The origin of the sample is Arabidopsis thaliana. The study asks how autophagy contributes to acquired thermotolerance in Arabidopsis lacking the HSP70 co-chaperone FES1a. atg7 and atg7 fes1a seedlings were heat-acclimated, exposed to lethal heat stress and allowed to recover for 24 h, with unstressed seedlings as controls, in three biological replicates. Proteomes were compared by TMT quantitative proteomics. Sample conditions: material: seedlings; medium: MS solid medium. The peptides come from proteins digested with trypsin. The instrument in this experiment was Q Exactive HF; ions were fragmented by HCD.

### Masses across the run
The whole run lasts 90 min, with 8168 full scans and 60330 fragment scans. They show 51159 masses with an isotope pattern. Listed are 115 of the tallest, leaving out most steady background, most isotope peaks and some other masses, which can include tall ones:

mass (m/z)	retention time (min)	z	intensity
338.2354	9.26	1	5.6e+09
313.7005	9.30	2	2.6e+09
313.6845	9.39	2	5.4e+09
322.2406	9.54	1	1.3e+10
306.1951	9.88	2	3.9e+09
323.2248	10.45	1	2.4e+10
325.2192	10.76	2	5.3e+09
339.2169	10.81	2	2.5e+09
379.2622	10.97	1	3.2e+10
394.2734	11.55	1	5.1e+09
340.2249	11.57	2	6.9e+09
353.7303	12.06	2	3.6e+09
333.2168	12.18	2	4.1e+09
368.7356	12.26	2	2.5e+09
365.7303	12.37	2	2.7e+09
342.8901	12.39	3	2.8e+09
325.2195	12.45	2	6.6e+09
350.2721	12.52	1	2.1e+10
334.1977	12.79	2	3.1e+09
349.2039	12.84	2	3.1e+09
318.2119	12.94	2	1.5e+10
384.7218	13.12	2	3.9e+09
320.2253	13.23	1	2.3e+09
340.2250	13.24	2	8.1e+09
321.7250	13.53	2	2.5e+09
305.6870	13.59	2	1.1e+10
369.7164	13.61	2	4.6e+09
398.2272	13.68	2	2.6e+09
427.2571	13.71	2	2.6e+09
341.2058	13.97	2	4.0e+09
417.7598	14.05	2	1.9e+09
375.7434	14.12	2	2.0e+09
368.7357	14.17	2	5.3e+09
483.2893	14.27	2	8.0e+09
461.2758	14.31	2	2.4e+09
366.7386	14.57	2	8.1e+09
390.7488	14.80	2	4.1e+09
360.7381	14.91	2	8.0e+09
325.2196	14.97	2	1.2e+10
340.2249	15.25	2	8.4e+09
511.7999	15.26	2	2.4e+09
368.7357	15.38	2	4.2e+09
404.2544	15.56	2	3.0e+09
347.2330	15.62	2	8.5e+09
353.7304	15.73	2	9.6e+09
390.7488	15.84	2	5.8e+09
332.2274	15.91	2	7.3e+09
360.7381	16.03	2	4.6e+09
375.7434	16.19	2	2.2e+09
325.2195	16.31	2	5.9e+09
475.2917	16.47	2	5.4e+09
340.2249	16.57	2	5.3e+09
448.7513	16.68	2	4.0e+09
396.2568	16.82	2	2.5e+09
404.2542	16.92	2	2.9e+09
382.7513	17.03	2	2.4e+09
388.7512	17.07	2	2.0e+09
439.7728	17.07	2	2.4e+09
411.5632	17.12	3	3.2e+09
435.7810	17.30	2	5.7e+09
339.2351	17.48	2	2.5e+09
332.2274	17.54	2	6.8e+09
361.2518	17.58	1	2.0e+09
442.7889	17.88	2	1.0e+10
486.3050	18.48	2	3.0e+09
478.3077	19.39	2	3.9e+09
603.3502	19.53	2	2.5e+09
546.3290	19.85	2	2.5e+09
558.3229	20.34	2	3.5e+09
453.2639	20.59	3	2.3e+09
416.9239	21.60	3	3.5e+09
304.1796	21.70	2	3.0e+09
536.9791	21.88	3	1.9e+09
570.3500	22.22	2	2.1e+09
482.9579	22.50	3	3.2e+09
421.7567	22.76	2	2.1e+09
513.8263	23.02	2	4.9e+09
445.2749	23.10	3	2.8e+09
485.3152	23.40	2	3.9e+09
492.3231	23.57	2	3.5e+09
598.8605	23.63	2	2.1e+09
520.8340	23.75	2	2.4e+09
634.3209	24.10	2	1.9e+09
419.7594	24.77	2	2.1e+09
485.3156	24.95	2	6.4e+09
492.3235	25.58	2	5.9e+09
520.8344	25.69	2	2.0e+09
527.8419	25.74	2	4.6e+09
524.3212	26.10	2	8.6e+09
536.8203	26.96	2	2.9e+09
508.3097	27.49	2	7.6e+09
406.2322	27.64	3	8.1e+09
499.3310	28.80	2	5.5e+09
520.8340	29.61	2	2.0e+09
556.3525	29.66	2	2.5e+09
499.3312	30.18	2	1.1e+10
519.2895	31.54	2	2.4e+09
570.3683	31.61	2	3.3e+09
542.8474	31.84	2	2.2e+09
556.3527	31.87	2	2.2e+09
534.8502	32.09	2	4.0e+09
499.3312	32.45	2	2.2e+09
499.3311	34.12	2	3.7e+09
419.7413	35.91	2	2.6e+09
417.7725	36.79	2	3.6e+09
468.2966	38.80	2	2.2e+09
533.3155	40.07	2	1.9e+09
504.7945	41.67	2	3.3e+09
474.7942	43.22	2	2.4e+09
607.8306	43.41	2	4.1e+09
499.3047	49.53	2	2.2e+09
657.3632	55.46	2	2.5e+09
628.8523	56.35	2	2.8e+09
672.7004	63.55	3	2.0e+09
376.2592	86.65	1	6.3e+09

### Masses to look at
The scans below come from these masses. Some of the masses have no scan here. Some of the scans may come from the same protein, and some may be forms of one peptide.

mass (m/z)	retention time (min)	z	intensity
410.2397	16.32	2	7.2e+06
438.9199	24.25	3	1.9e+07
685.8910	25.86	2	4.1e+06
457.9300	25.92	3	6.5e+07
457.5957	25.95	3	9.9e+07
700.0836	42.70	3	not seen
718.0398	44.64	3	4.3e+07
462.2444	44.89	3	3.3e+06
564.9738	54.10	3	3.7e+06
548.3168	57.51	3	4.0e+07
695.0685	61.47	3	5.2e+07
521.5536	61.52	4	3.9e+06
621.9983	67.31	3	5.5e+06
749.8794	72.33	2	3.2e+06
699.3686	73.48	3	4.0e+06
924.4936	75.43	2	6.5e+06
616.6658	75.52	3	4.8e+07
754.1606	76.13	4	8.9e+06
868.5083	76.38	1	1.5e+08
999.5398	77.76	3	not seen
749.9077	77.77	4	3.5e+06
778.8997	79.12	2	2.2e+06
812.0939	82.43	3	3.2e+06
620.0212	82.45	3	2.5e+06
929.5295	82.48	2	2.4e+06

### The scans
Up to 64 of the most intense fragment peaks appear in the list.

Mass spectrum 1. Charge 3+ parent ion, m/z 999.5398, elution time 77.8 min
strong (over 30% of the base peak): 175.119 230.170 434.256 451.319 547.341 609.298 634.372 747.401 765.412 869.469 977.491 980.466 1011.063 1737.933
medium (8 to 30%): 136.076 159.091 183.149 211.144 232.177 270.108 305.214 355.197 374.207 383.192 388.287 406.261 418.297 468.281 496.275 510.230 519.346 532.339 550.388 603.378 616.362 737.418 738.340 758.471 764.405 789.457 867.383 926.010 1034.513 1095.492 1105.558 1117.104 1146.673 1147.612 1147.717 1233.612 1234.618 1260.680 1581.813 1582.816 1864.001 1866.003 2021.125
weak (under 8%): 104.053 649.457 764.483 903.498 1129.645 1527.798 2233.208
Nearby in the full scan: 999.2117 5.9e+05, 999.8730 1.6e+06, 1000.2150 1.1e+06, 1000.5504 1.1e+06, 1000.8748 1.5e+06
Fragment annotation:
* 765.412 = b4
* 634.372 = b3
* 434.256 = b1
* 175.119 = y1
* 980.466 = y8
* 869.469 = y12++
* 547.341 = b2
* 1737.933 = y12
* 1011.063 = y15++
* 609.298 = y5
* 747.401 = b4-H2O
* 738.340 = y6
* 737.418 = a4
* 1095.492 = y9
* 305.214 = whole tag
* 510.230 = y4
* 183.149 = internal LP-CO
* 211.144 = internal LP
* 616.362 = b3-H2O
* 867.383 = y7
* 406.261 = a1
* 519.346 = a2
* 764.405 = y10++
* 926.010 = y13++
* 758.471 = internal PLK[TMTpro]D
* 136.076 = imm Y
* 2021.125 = y15
* 1527.798 = y10
* 104.053 = imm M
Candidate peptides:
- [TMTpro]-EISMPNGLLPLK[TMTpro]DIEEVGYDR: fairly high, 90%

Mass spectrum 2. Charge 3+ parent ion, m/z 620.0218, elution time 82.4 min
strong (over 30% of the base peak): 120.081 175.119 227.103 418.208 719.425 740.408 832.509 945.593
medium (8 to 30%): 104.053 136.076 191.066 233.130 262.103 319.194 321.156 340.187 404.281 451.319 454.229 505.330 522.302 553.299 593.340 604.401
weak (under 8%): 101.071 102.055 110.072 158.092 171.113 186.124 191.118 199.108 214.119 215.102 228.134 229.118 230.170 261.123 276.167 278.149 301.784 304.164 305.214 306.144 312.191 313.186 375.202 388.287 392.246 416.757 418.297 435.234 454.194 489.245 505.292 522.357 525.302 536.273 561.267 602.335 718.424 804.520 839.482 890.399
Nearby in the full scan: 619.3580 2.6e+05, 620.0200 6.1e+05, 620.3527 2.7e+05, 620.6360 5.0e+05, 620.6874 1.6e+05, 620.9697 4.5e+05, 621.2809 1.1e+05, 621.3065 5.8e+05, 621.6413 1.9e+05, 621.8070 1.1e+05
Fragment annotation:
* 719.425 = b4
* 832.509 = b5
* 945.593 = b6
* 191.066 = y2
* 454.229 = internal PEIN
* 553.299 = internal PEINV
* 505.330 = b2
* 340.187 = internal LPE
* 604.401 = b3
* 262.103 = y3
* 392.246 = b1
* 228.134 = internal VAG
* 313.186 = internal NVV
* 102.055 = imm E
* 305.214 = whole tag
Candidate peptides:
- [TMTpro]-SLVDLLPEINVVAGD: high, 99%

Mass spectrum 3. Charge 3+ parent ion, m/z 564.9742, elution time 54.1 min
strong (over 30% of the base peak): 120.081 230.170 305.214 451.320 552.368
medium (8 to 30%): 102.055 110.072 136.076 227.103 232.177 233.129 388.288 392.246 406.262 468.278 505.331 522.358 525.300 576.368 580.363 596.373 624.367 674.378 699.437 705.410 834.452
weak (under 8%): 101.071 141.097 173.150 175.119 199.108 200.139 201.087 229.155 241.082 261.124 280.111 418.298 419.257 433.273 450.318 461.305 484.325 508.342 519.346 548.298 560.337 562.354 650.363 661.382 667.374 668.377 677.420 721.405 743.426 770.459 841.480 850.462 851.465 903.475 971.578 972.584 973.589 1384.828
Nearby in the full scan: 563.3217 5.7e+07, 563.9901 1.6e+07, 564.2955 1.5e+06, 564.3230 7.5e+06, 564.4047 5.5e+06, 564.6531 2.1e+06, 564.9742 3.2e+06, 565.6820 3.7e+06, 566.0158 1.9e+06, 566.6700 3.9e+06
Fragment annotation:
* 451.320 = y1
* 120.081 = imm F
* 305.214 = whole tag
* 552.368 = y2
* 102.055 = imm E
* 576.368 = b3
* 705.410 = b4
* 505.331 = b2
* 392.246 = b1
* 834.452 = b5
* 699.437 = y3
* 677.420 = a4
Candidate peptides:
- [TMTpro]-SIAEEC[Carbamidomethyl]FTK[TMTpro]: fairly high, 85%
- [TMTpro]-SLAEEC[Carbamidomethyl]FTK[TMTpro]: very low, 10%
Mass alone cannot separate the I and L versions.

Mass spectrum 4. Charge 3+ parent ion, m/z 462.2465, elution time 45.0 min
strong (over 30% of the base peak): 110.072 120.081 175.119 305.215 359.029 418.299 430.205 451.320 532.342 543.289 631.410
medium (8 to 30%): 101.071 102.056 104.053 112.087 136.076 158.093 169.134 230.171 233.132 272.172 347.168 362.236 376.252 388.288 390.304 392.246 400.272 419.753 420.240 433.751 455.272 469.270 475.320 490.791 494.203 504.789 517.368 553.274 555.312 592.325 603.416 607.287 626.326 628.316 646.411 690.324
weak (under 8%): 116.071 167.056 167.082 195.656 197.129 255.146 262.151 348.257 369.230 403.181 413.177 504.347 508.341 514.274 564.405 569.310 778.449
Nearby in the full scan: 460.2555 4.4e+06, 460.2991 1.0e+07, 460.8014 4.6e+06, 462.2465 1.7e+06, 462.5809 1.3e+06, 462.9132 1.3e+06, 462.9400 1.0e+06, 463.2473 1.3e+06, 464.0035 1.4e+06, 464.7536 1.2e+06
Fragment annotation:
* 532.342 = b3
* 175.119 = y1
* 418.299 = b1
* 631.410 = b4
* 305.215 = whole tag
* 430.205 = y4-CH4SO
* 543.289 = y5-CH4SO
* 475.320 = b2
* 603.416 = a4
* 104.053 = imm M
* 347.168 = y3
* 390.304 = a1
* 494.203 = y4
* 158.093 = y1-NH3
* 690.324 = y6-CH4SO
* 607.287 = y5
* 112.087 = imm R-NH3
* 778.449 = b5
* 504.347 = a3
Candidate peptides:
- [TMTpro]-IGGVM[Oxidation]IM[Oxidation]GDR: high, 99%

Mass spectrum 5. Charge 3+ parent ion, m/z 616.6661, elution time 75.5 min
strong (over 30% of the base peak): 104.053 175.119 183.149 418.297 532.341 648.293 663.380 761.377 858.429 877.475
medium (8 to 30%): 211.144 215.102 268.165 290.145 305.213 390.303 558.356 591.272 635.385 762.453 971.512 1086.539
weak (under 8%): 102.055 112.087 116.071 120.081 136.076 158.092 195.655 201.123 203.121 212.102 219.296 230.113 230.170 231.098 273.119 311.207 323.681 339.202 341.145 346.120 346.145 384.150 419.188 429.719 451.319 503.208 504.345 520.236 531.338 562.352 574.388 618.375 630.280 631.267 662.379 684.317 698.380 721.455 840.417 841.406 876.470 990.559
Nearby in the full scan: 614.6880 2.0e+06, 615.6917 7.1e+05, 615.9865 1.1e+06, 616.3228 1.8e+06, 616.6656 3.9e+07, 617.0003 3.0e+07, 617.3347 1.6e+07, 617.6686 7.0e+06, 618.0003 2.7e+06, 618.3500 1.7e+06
Fragment annotation:
* 532.341 = b2
* 877.475 = b5
* 858.429 = y8
* 663.380 = b3
* 648.293 = y6
* 175.119 = y1
* 183.149 = internal LP-CO
* 761.377 = y7
* 104.053 = imm M
* 418.297 = b1
* 290.145 = y2
* 635.385 = a3
* 211.144 = internal LP
* 390.303 = a1
* 268.165 = internal PLG
* 1086.539 = y10
* 971.512 = y9
* 305.213 = whole tag
* 591.272 = y5
* 762.453 = b4
* 215.102 = internal VD
* 990.559 = b6
* 520.236 = y4
* 273.119 = y2-NH3
* 841.406 = y8-NH3
* 158.092 = y1-NH3
* 504.345 = a2
* 339.202 = internal PLGA
* 840.417 = y8-H2O
* 429.719 = y8++
* 631.267 = y6-NH3
* 112.087 = imm R-NH3
* 419.188 = y3
* 230.113 = internal GAT
* 346.145 = internal MVD
* 503.208 = y4-NH3
* 231.098 = internal TE
* 212.102 = internal GAT-H2O
* 102.055 = imm E
* 630.280 = y6-H2O
Candidate peptides:
- [TMTpro]-INMVDLPLGATEDR: high, 99%

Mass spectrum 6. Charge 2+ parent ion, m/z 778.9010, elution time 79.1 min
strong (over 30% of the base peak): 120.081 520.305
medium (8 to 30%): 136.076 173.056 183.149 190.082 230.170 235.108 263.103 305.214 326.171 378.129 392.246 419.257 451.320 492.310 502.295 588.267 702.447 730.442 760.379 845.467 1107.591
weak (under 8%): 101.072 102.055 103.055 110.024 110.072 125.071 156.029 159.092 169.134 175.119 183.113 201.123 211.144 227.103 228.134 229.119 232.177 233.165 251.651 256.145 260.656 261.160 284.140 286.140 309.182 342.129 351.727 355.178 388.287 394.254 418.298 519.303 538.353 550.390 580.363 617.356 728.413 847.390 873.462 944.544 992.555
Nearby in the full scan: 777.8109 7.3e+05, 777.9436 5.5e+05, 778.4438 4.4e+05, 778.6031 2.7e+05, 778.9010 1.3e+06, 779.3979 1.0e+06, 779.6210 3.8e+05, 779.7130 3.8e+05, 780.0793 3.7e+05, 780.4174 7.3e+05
Fragment annotation:
* 520.305 = b2
* 120.081 = imm F
* 845.467 = b5
* 326.171 = internal PID
* 730.442 = b4
* 183.149 = internal PI-CO
* 392.246 = b1
* 235.108 = internal DF-CO
* 263.103 = internal DF
* 305.214 = whole tag
* 502.295 = b2-H2O
* 588.267 = internal PIDFD
* 173.056 = y2-NH3
* 378.129 = internal DFD
* 190.082 = y2
* 492.310 = a2
* 702.447 = a4
* 233.165 = internal FL-CO
* 228.134 = internal LN
* 211.144 = internal PI
* 617.356 = b3
* 286.140 = y3-NH3
* 229.119 = internal ID
* 201.123 = internal ID-CO
* 261.160 = internal FL
* 101.072 = imm Q
Candidate peptides:
- [TMTpro]-SQPIDFDFLNG: high, 99%

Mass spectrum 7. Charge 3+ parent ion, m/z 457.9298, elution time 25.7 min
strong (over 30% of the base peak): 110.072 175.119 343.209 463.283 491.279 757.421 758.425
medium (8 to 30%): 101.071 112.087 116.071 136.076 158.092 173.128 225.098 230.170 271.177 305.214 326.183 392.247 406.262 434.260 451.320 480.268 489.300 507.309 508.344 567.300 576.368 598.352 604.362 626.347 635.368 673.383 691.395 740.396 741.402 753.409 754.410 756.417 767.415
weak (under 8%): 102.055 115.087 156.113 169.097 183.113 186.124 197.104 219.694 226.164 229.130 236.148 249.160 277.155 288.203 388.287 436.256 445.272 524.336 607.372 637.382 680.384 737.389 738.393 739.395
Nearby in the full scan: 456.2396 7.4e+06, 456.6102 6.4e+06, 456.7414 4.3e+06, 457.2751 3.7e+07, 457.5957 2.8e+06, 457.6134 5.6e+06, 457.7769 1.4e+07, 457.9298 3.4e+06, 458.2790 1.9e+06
Fragment annotation:
* 175.119 = y1
* 110.072 = imm H
* 343.209 = y3
* 491.279 = b2
* 463.283 = a2
* 567.300 = y5
* 604.362 = b3
* 691.395 = b4
* 305.214 = whole tag
* 326.183 = y3-NH3
* 158.092 = y1-NH3
* 406.262 = a1
* 434.260 = b1
* 767.415 = y7
* 225.098 = internal SH
* 673.383 = b4-H2O
* 576.368 = a3
* 480.268 = y4
* 112.087 = imm R-NH3
* 102.055 = imm E
* 680.384 = y6
* 197.104 = internal SH-CO
* 169.097 = internal PA
* 229.130 = y2-NH3
Candidate peptides:
- [TMTpro]-EGISISHPAR isolated at M+1: high, 99%

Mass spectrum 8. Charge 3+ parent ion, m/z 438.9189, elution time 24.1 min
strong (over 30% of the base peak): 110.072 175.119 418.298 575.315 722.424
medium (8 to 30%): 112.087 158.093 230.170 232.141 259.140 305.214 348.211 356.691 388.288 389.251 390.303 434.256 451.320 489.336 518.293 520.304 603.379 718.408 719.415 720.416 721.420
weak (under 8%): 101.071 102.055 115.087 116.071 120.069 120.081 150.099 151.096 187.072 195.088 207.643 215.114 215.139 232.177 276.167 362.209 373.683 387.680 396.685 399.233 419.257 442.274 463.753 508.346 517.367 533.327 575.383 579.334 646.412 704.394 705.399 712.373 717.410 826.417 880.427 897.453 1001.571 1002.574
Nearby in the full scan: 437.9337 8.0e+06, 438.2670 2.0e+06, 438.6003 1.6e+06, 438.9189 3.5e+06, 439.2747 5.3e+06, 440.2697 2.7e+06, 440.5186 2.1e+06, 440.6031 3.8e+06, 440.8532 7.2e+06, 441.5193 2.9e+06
Fragment annotation:
* 110.072 = imm H
* 575.315 = y5
* 175.119 = y1
* 722.424 = b4-H2O
* 418.298 = b1
* 305.214 = whole tag
* 603.379 = b3
* 158.093 = y1-NH3
* 489.336 = b2
* 389.251 = y3
* 390.303 = a1
* 112.087 = imm R-NH3
* 518.293 = y4
* 259.140 = y2-NH3
* 356.691 = y6++
* 897.453 = y8
* 712.373 = y6
* 362.209 = b4-NH3++
* 575.383 = a3
* 880.427 = y8-NH3
* 826.417 = y7
* 215.139 = internal LT
* 195.088 = internal HG
* 276.167 = y2
* 187.072 = internal GE
* 102.055 = imm E
* 463.753 = b6++
* 399.233 = b5++
Candidate peptides:
- [TMTpro]-LANHGELTR: high, 99%

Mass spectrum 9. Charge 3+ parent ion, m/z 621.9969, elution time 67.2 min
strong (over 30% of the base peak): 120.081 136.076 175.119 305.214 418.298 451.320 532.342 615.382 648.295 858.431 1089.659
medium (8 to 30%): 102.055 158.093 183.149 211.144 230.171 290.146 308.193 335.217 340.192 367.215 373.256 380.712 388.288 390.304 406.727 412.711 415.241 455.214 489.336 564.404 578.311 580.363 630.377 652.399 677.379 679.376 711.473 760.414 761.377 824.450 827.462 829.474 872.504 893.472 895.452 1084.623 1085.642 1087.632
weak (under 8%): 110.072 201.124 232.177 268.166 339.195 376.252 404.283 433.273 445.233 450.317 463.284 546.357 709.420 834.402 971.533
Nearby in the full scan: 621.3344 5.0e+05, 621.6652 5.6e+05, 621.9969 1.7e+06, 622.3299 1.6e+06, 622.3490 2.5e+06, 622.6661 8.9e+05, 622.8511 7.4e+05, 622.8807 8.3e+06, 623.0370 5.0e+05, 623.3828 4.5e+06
Against scan 5, the neutral mass is about 15.99 Da heavier. Shared peaks include that scan's b1, b2, y1, y2, y6, y7 and y8. Moved by the same mass: that scan's b3 to 679.376, b5 to 893.472.
Fragment annotation:
* 858.431 = y8
* 418.298 = b1
* 175.119 = y1
* 532.342 = b2
* 615.382 = b3-CH4SO
* 648.295 = y6
* 305.214 = whole tag
* 679.376 = b3
* 893.472 = b5
* 829.474 = b5-CH4SO
* 761.377 = y7
* 390.304 = a1
* 102.055 = imm E
* 290.146 = y2
* 158.093 = y1-NH3
* 268.166 = internal PLG
Candidate peptides:
- [TMTpro]-INM[Oxidation]VDLPLGATEDR: high, 99%
Probable co-eluting peptide: [TMTpro]-LAYGDNSEFIK[TMTpro] (3+), giving y1 451.320, b2 489.336, y2 564.404, b3 652.399, b4 709.420, y3 711.473, b5 824.450

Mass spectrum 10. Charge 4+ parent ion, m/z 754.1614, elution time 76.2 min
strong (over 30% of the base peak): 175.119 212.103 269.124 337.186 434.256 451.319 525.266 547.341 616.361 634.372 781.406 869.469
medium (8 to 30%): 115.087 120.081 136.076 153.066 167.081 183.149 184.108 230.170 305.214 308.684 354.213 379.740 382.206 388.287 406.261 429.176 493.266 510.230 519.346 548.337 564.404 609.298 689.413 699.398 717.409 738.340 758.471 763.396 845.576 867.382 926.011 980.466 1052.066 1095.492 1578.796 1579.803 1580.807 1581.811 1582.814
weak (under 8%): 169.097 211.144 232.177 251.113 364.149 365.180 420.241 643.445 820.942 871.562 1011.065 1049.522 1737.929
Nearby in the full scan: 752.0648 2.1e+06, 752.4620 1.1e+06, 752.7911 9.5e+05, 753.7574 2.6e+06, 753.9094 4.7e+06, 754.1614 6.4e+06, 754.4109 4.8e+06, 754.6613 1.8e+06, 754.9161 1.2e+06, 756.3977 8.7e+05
Fragment annotation:
* 869.469 = y12++
* 781.406 = b4
* 434.256 = b1
* 616.361 = b3-H2O
* 634.372 = b3
* 269.124 = internal PNG
* 547.341 = b2
* 175.119 = y1
* 212.103 = internal PN
* 980.466 = y8
* 717.409 = b4-CH4SO
* 382.206 = internal PNGL
* 609.298 = y5
* 763.396 = b4-H2O
* 305.214 = whole tag
* 738.340 = y6
* 867.382 = y7
* 510.230 = y4
* 758.471 = internal PLK[TMTpro]D
* 926.011 = y13++
* 183.149 = internal LP-CO
* 184.108 = internal PN-CO
* 1095.492 = y9
* 548.337 = internal K[TMTpro]D
* 136.076 = imm Y
* 519.346 = a2
* 406.261 = a1
* 211.144 = internal LP
* 1049.522 = b7
* 643.445 = internal PLK[TMTpro]
* 820.942 = y11++
* 1011.065 = y15++
* 1737.929 = y12
* 871.562 = internal PLK[TMTpro]DI
Candidate peptides:
- [TMTpro]-EISM[Oxidation]PNGLLPLK[TMTpro]DIEEVGYDR isolated at M+1: high, 99%

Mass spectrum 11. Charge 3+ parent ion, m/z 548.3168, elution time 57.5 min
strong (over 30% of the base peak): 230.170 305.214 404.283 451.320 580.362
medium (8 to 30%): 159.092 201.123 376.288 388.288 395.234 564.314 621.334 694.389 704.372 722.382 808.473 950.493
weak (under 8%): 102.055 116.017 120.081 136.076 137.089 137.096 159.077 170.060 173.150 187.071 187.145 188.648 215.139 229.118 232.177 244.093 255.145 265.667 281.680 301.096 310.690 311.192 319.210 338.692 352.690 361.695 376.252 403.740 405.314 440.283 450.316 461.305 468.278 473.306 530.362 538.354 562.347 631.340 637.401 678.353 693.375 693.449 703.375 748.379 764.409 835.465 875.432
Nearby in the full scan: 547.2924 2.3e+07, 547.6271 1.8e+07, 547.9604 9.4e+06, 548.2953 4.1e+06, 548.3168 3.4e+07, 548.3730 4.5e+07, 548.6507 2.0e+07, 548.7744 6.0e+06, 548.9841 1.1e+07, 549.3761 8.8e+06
Fragment annotation:
* 451.320 = y1
* 305.214 = whole tag
* 580.362 = y2
* 404.283 = b1
* 722.382 = b4
* 704.372 = b4-H2O
* 950.493 = b6
* 201.123 = internal ID-CO
* 621.334 = b3
* 564.314 = b2
* 376.288 = a1
* 694.389 = a4
* 808.473 = y4
* 229.118 = internal ID
* 693.449 = y3
* 562.347 = y2-H2O
* 102.055 = imm E
* 159.077 = internal GT
* 215.139 = internal TI
* 281.680 = y2-H2O++
* 187.145 = internal TI-CO
* 835.465 = b5
Candidate peptides:
- [TMTpro]-VC[Carbamidomethyl]GTIDIEK[TMTpro]: high, 99%

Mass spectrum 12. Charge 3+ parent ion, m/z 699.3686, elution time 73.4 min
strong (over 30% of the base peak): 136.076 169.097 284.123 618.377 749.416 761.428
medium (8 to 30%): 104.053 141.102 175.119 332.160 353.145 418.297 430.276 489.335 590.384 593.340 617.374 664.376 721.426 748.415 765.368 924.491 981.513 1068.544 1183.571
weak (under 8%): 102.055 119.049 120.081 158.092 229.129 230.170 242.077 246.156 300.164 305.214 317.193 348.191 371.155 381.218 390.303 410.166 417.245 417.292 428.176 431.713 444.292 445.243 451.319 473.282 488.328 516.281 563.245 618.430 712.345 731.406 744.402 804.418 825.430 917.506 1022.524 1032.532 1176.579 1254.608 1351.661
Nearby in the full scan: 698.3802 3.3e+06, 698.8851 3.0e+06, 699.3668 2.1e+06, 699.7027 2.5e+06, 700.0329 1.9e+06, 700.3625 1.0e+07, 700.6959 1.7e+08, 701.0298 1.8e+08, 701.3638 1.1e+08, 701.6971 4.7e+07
Fragment annotation:
* 175.119 = y1
* 765.368 = b6
* 305.214 = whole tag
* 444.292 = y4
* 158.092 = y1-NH3
* 804.418 = y8
* 120.081 = imm F
* 1022.524 = y10
Candidate peptides:
- [TMTpro]-SSGGDGPLVAFGSTDGVIR: fairly high, 90%

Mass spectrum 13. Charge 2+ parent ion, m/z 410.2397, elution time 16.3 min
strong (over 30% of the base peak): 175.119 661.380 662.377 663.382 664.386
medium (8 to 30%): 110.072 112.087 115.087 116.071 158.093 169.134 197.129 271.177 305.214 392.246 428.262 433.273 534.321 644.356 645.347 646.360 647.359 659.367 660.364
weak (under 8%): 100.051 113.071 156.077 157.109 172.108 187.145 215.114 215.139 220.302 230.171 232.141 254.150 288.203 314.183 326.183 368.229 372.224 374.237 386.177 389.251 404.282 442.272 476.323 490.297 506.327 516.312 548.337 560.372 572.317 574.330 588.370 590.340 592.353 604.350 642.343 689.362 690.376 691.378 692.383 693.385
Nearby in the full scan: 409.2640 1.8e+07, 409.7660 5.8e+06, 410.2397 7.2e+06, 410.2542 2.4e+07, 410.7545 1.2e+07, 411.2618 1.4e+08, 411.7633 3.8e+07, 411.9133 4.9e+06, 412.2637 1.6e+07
Fragment annotation: no assignments
Candidate peptides: unidentified

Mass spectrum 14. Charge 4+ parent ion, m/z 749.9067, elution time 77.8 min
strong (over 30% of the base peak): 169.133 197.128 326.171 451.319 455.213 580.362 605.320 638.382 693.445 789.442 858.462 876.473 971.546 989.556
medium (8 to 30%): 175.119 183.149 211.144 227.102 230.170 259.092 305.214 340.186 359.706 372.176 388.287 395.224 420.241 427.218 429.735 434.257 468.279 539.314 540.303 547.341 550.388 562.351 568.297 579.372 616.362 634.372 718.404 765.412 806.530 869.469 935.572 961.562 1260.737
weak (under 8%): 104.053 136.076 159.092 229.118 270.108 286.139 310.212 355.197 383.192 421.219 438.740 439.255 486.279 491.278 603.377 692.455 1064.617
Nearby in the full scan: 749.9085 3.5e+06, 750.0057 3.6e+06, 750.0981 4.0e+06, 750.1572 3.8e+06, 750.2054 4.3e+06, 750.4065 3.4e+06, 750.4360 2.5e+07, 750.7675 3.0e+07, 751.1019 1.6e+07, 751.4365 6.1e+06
Same neutral mass as scan 1, in a different charge state and at about the same time. Recurring here: that scan's b1, b2, b3, b4, y1 and y12++.
Fragment annotation:
* 634.372 = b3
* 869.469 = y12++
* 765.412 = b4
* 305.214 = whole tag
* 616.362 = b3-H2O
* 434.257 = b1
* 175.119 = y1
* 547.341 = b2
* 104.053 = imm M
* 136.076 = imm Y
Candidate peptides:
- [TMTpro]-EISMPNGLLPLK[TMTpro]DIEEVGYDR: fairly high, 90%
Probable co-eluting peptide: [TMTpro]-DANLASIPVEELIEK[TMTpro] (3+), giving y1 451.319, b2 491.278, y2 580.362, b3 605.320, y3 693.445, b4 718.404, b5 789.442, y4 806.530, b6 876.473, y5 935.572, b7 989.556, y6 1064.617, y8 1260.737

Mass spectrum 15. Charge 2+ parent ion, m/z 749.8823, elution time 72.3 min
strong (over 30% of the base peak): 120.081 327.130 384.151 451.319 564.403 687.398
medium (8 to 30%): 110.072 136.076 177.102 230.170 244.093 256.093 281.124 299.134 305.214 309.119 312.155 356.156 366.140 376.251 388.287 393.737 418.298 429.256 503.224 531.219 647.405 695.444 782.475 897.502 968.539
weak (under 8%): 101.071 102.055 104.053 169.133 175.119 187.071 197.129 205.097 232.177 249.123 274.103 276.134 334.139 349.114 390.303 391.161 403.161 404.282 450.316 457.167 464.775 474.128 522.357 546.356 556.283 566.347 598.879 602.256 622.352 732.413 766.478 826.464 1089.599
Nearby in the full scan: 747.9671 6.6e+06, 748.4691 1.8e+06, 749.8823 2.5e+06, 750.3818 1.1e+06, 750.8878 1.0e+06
Fragment annotation: no assignments
Candidate peptides: unassigned

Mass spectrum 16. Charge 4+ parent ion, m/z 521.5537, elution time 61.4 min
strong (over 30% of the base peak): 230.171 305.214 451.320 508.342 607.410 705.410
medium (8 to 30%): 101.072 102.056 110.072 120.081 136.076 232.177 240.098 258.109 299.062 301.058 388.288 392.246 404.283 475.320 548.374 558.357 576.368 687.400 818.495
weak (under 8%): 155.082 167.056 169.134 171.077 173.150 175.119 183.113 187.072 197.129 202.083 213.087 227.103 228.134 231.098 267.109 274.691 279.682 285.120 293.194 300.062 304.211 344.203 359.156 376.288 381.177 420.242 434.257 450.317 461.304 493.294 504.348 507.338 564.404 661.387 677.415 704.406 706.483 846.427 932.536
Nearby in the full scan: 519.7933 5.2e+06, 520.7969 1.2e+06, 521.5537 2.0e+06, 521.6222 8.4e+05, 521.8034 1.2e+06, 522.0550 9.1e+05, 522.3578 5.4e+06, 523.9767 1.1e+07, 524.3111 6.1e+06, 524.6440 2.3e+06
Fragment annotation:
* 508.342 = y2
* 705.410 = b4
* 451.320 = y1
* 607.410 = y3
* 305.214 = whole tag
* 102.056 = imm E
* 404.283 = b1
* 548.374 = a3
* 475.320 = b2
* 576.368 = b3
* 818.495 = b5
* 558.357 = b3-H2O
* 101.072 = imm Q
* 240.098 = internal EQ-H2O
* 687.400 = b4-H2O
* 258.109 = internal EQ
* 231.098 = internal TE
* 228.134 = internal IN
* 376.288 = a1
* 677.415 = a4
* 706.483 = y4
* 932.536 = b6
* 202.083 = internal NS
* 359.156 = internal TEQ
* 304.211 = y3++
* 213.087 = internal TE-H2O
Candidate peptides:
- [TMTpro]-VATEINSTEQVVGK[TMTpro]: high, 99%

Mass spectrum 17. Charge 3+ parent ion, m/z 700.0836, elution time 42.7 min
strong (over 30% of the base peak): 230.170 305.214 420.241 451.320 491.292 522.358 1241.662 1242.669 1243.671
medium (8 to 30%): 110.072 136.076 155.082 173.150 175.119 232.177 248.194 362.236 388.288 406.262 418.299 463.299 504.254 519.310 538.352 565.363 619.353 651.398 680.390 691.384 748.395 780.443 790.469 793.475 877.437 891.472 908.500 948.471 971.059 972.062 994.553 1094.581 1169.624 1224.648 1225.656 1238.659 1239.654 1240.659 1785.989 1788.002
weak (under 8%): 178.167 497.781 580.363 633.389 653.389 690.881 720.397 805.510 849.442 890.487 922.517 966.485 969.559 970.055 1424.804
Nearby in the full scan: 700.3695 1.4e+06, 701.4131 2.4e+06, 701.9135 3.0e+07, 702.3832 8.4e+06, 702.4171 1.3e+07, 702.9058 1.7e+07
Fragment annotation:
* 305.214 = whole tag
* 451.320 = y1
* 420.241 = b1
* 565.363 = y2
* 519.310 = b2
* 790.469 = y8++
* 680.390 = y3
* 793.475 = y4
* 922.517 = y5
* 653.389 = b6++
Candidate peptides:
- [TMTpro]-DVPK[TMTpro]QELDNK[TMTpro]: high, 99%

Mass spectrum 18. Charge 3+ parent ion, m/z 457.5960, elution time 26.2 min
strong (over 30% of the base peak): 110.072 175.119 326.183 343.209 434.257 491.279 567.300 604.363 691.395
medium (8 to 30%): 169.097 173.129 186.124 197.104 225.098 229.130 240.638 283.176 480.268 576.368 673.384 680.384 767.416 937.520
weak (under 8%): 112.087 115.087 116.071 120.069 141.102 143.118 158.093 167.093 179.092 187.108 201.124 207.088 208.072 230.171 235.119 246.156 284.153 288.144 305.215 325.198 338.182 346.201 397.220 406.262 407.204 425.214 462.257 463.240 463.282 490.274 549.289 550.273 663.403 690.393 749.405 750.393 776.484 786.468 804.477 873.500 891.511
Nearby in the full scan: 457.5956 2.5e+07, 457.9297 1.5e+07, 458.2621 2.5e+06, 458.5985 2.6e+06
Fragment annotation:
* 343.209 = y3
* 491.279 = b2
* 110.072 = imm H
* 567.300 = y5
* 175.119 = y1
* 691.395 = b4
* 604.363 = b3
* 326.183 = y3-NH3
* 434.257 = b1
* 767.416 = y7
* 673.384 = b4-H2O
* 480.268 = y4
* 576.368 = a3
* 225.098 = internal SH
* 173.129 = internal IS-CO
* 680.384 = y6
* 169.097 = internal PA
* 197.104 = internal SH-CO
* 229.130 = y2-NH3
* 240.638 = y4++
* 937.520 = y9
* 305.215 = whole tag
* 235.119 = internal HP
* 141.102 = internal PA-CO
* 246.156 = y2
* 325.198 = y3-H2O
* 158.093 = y1-NH3
* 663.403 = a4
* 406.262 = a1
* 201.124 = internal IS
* 284.153 = y5++
* 873.500 = b6-H2O
* 891.511 = b6
* 804.477 = b5
* 549.289 = y5-H2O
* 207.088 = internal SH-H2O
* 112.087 = imm R-NH3
* 463.240 = y4-NH3
* 749.405 = y7-H2O
* 425.214 = internal SISH
* 776.484 = a5
* 550.273 = y5-NH3
* 463.282 = a2
* 786.468 = b5-H2O
* 750.393 = y7-NH3
* 338.182 = internal ISH
* 462.257 = y4-H2O
Candidate peptides:
- [TMTpro]-EGISISHPAR: high, 99%

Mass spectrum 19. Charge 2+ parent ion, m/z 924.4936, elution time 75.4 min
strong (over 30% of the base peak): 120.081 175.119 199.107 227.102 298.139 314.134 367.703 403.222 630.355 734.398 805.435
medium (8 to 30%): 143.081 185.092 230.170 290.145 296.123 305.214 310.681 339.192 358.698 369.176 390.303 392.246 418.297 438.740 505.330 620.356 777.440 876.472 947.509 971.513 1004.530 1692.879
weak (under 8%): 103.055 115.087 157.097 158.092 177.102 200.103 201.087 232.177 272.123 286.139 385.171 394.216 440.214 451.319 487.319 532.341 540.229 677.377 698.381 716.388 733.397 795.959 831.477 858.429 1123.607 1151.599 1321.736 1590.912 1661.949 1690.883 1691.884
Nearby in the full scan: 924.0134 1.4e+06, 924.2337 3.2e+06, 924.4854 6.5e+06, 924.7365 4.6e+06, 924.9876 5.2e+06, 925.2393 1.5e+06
The same neutral mass as scan 5, in a different charge state and at about the same time. The peaks in common include that scan's b1, b2, y1, y2, y8 and y9.
Fragment annotation:
* 175.119 = y1
* 305.214 = whole tag
* 971.513 = y9
* 418.297 = b1
* 290.145 = y2
* 390.303 = a1
* 858.429 = y8
* 532.341 = b2
* 158.092 = y1-NH3
Candidate peptides:
- [TMTpro]-INMVDLPLGATEDR: fairly high, 90%
Probable co-eluting peptide: [TMTpro]-SIDGGAAAGFPESPEAAAEAGLVSGK[TMTpro]DNIIDR (4+), giving b2 505.330, b3 620.356, y5 630.355, b4 677.377, b5 734.398, b6 805.435, b7 876.472, b8 947.509, b9 1004.530, b10 1151.599, y9 1321.736, y12 1590.912, y13 1661.949

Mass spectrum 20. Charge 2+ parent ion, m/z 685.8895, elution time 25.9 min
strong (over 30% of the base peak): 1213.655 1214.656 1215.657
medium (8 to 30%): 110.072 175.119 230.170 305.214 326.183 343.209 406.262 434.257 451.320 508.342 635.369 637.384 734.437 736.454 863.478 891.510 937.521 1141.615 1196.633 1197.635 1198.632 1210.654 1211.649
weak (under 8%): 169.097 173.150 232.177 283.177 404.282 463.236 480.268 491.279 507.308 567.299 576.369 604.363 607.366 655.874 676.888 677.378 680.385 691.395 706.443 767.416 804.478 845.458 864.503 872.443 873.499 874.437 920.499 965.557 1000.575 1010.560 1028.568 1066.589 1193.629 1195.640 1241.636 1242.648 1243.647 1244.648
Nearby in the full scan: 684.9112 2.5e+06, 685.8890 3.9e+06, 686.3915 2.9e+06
Same neutral mass as scan 18, in a different charge state and at about the same time. Recurring here: that scan's b6, y1, y3, y4, y5, y6, y7 and y9.
Fragment annotation:
* 937.521 = y9
* 175.119 = y1
* 343.209 = y3
* 110.072 = imm H
* 326.183 = y3-NH3
* 406.262 = a1
* 305.214 = whole tag
* 891.510 = b6
* 863.478 = y8-NH3
* 434.257 = b1
* 691.395 = b4
* 804.478 = b5
* 767.416 = y7
* 480.268 = y4
* 677.378 = precursor-NH3++
* 604.363 = b3
* 676.888 = precursor-H2O++
* 920.499 = y9-NH3
* 567.299 = y5
* 491.279 = b2
* 1000.575 = a7
* 1028.568 = b7
* 576.369 = a3
* 873.499 = b6-H2O
* 463.236 = y4-NH3
* 680.385 = y6
* 1010.560 = b7-H2O
Candidate peptides:
- [TMTpro]-EGISISHPAR: high, 99%

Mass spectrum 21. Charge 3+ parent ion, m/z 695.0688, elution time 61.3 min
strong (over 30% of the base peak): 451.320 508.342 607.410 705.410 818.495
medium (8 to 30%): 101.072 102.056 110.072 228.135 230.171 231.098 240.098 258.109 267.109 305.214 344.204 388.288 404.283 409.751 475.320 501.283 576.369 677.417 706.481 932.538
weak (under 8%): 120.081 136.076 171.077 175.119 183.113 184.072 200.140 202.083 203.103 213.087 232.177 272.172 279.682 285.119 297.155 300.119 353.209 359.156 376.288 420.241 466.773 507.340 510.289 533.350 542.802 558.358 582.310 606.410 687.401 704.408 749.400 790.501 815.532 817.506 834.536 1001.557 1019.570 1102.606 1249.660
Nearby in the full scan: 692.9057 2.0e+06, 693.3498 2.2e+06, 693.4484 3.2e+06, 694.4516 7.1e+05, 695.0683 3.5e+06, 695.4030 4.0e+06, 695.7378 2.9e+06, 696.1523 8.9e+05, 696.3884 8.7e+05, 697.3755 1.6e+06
Same neutral mass as scan 16, at another charge and at about the same time. Recurring here: that scan's b3, b4, b5, b6, y1, y2, y3 and y4.
Fragment annotation:
* 705.410 = b4
* 508.342 = y2
* 607.410 = y3
* 818.495 = b5
* 451.320 = y1
* 404.283 = b1
* 475.320 = b2
* 932.538 = b6
* 305.214 = whole tag
* 576.369 = b3
* 228.135 = internal IN
* 706.481 = y4
* 102.056 = imm E
* 240.098 = internal EQ-H2O
* 101.072 = imm Q
* 231.098 = internal TE
* 677.417 = a4
* 258.109 = internal EQ
* 558.358 = b3-H2O
* 200.140 = internal IN-CO
* 1019.570 = b7
* 687.401 = b4-H2O
* 202.083 = internal NS
* 184.072 = internal NS-H2O
* 376.288 = a1
* 359.156 = internal TEQ
* 213.087 = internal TE-H2O
* 203.103 = internal TE-CO
* 817.506 = y5-NH3
* 790.501 = a5
* 1001.557 = b7-H2O
* 834.536 = y5
* 1249.660 = b9
* 1102.606 = b8-H2O
Candidate peptides:
- [TMTpro]-VATEINSTEQVVGK[TMTpro]: high, 99%

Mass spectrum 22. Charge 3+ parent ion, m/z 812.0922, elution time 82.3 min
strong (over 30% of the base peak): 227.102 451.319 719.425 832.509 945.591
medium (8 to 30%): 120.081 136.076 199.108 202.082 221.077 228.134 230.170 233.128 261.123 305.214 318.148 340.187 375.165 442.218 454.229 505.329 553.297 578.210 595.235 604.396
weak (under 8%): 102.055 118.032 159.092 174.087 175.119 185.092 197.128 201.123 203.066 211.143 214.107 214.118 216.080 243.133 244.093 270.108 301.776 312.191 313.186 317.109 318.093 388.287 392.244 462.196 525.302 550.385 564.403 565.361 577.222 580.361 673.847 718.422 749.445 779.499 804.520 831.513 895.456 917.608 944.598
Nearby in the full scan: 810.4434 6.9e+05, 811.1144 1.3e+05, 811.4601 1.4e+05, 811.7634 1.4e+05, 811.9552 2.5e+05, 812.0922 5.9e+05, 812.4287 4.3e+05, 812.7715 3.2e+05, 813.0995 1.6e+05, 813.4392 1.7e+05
Relative to scan 2, the neutral mass is about 576.21 Da heavier. The two peak together, so the shorter may have broken off the longer in the ion source. Shared peaks include scan 2's b1, b2, b3, b4, b5 and b6.
Fragment annotation:
* 719.425 = b4
* 832.509 = b5
* 945.591 = b6
* 227.102 = internal PE
* 454.229 = internal PEIN
* 505.329 = b2
* 553.297 = internal PEINV
* 233.128 = internal PY-CO
* 136.076 = imm Y
* 375.165 = internal PYN
* 340.187 = internal LPE
* 578.210 = y5-NH3
* 595.235 = y5
* 221.077 = y2
* 604.396 = b3
* 261.123 = internal PY
* 199.108 = internal PE-CO
* 305.214 = whole tag
* 202.082 = internal NS
* 228.134 = internal IN
* 392.244 = b1
* 318.093 = y3-NH3
* 214.118 = internal NV
* 317.109 = y3-H2O
* 203.066 = y2-H2O
* 102.055 = imm E
* 313.186 = internal NVV
* 270.108 = internal GDP
* 244.093 = internal AGD
* 462.196 = internal PYNS
* 211.143 = internal LP
* 577.222 = y5-H2O
* 174.087 = internal NS-CO
* 243.133 = internal EI
Candidate peptides:
- [TMTpro]-SLVDLLPEINVVAGDPYNSD: fairly high, 90%

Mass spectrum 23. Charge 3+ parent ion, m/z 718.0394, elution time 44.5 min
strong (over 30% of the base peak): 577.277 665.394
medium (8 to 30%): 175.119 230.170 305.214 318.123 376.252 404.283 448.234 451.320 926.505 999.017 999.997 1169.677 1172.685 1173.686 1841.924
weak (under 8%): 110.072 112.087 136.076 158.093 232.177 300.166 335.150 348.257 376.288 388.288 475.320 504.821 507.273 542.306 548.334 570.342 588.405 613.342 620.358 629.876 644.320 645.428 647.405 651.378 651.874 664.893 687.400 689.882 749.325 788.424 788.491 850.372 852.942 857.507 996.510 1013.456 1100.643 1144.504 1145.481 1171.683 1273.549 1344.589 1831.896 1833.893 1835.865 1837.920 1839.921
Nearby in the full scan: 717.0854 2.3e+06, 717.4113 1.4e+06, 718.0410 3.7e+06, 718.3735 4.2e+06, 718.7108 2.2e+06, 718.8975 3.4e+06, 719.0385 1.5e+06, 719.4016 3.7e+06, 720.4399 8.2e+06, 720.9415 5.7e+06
Fragment annotation:
* 577.277 = y4
* 175.119 = y1
* 305.214 = whole tag
* 448.234 = y3
* 318.123 = y2-NH3
* 376.252 = b1
* 504.821 = b4++
* 570.342 = b5++
* 850.372 = y7
* 788.424 = b9++
* 749.325 = y6
* 158.093 = y1-NH3
* 136.076 = imm Y
* 651.874 = b6++
* 852.942 = b10++
* 112.087 = imm R-NH3
* 335.150 = y2
* 348.257 = a1
Candidate peptides:
- [TMTpro]-AK[TMTpro]AEMYTGDEIC[Carbamidomethyl]R: high, 99%

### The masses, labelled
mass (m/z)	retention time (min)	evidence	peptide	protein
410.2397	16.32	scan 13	unknown	-
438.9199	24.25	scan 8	[TMTpro]-LANHGELTR	TWD40-2
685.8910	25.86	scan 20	[TMTpro]-EGISISHPAR	CHLI1 (or a close relative)
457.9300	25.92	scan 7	[TMTpro]-EGISISHPAR isolated at M+1	CHLI1 (or a close relative)
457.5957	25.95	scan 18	[TMTpro]-EGISISHPAR	CHLI1 (or a close relative)
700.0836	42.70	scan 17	[TMTpro]-DVPK[TMTpro]QELDNK[TMTpro]	TWD40-2
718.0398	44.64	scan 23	[TMTpro]-AK[TMTpro]AEMYTGDEIC[Carbamidomethyl]R	hypothetical protein (A0A5S9TFP6)
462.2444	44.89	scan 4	[TMTpro]-IGGVM[Oxidation]IM[Oxidation]GDR	CHLI1 (or a close relative)
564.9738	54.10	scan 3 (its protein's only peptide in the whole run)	[TMTpro]-SIAEEC[Carbamidomethyl]FTK[TMTpro]	CYP81D8 (rests on one peptide)
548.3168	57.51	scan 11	[TMTpro]-VC[Carbamidomethyl]GTIDIEK[TMTpro]	CHLI1 (or a close relative)
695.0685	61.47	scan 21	[TMTpro]-VATEINSTEQVVGK[TMTpro]	CHLI1
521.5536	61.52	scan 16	[TMTpro]-VATEINSTEQVVGK[TMTpro]	CHLI1
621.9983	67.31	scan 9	[TMTpro]-INM[Oxidation]VDLPLGATEDR	CHLI1 (or a close relative)
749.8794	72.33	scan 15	unknown	-
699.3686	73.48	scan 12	[TMTpro]-SSGGDGPLVAFGSTDGVIR	TWD40-2
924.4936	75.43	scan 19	[TMTpro]-INMVDLPLGATEDR	CHLI1 (or a close relative)
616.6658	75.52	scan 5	[TMTpro]-INMVDLPLGATEDR	CHLI1 (or a close relative)
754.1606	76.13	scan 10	[TMTpro]-EISM[Oxidation]PNGLLPLK[TMTpro]DIEEVGYDR isolated at M+1	hypothetical protein (A0A5S9TFP6)
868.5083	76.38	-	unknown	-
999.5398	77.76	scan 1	[TMTpro]-EISMPNGLLPLK[TMTpro]DIEEVGYDR	hypothetical protein (A0A5S9TFP6)
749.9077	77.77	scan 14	[TMTpro]-EISMPNGLLPLK[TMTpro]DIEEVGYDR	hypothetical protein (A0A5S9TFP6)
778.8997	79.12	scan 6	[TMTpro]-SQPIDFDFLNG	TWD40-2
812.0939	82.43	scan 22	[TMTpro]-SLVDLLPEINVVAGDPYNSD	CHLI1
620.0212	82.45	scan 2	[TMTpro]-SLVDLLPEINVVAGD	CHLI1
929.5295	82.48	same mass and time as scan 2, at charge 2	[TMTpro]-SLVDLLPEINVVAGD	CHLI1

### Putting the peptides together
- Scans 1, 10, 14 and 23: 2 peptides of hypothetical protein (AT9943_LOCUS759, A0A5S9TFP6). These scans cover residues 10-22 and 31-51 of its 180 residues.
- Scans 2, 4, 5, 7, 9, 11, 16, 18, 19, 20, 21 and 22: 7 peptides of Magnesium-chelatase subunit ChlI-1, chloroplastic (CHLI1, P16127). These scans cover residues 64-77, 112-121, 131-150, 178-200 and 252-261 of its 424 residues. 4 of the peptides could also come from a close relative.
- Scans 6, 8, 12 and 17: 4 peptides of Transducin/WD40 repeat-like superfamily protein (TWD40-2, F4KIH8). These scans cover residues 156-165, 176-194, 1060-1068 and 1367-1377 of its 1377 residues.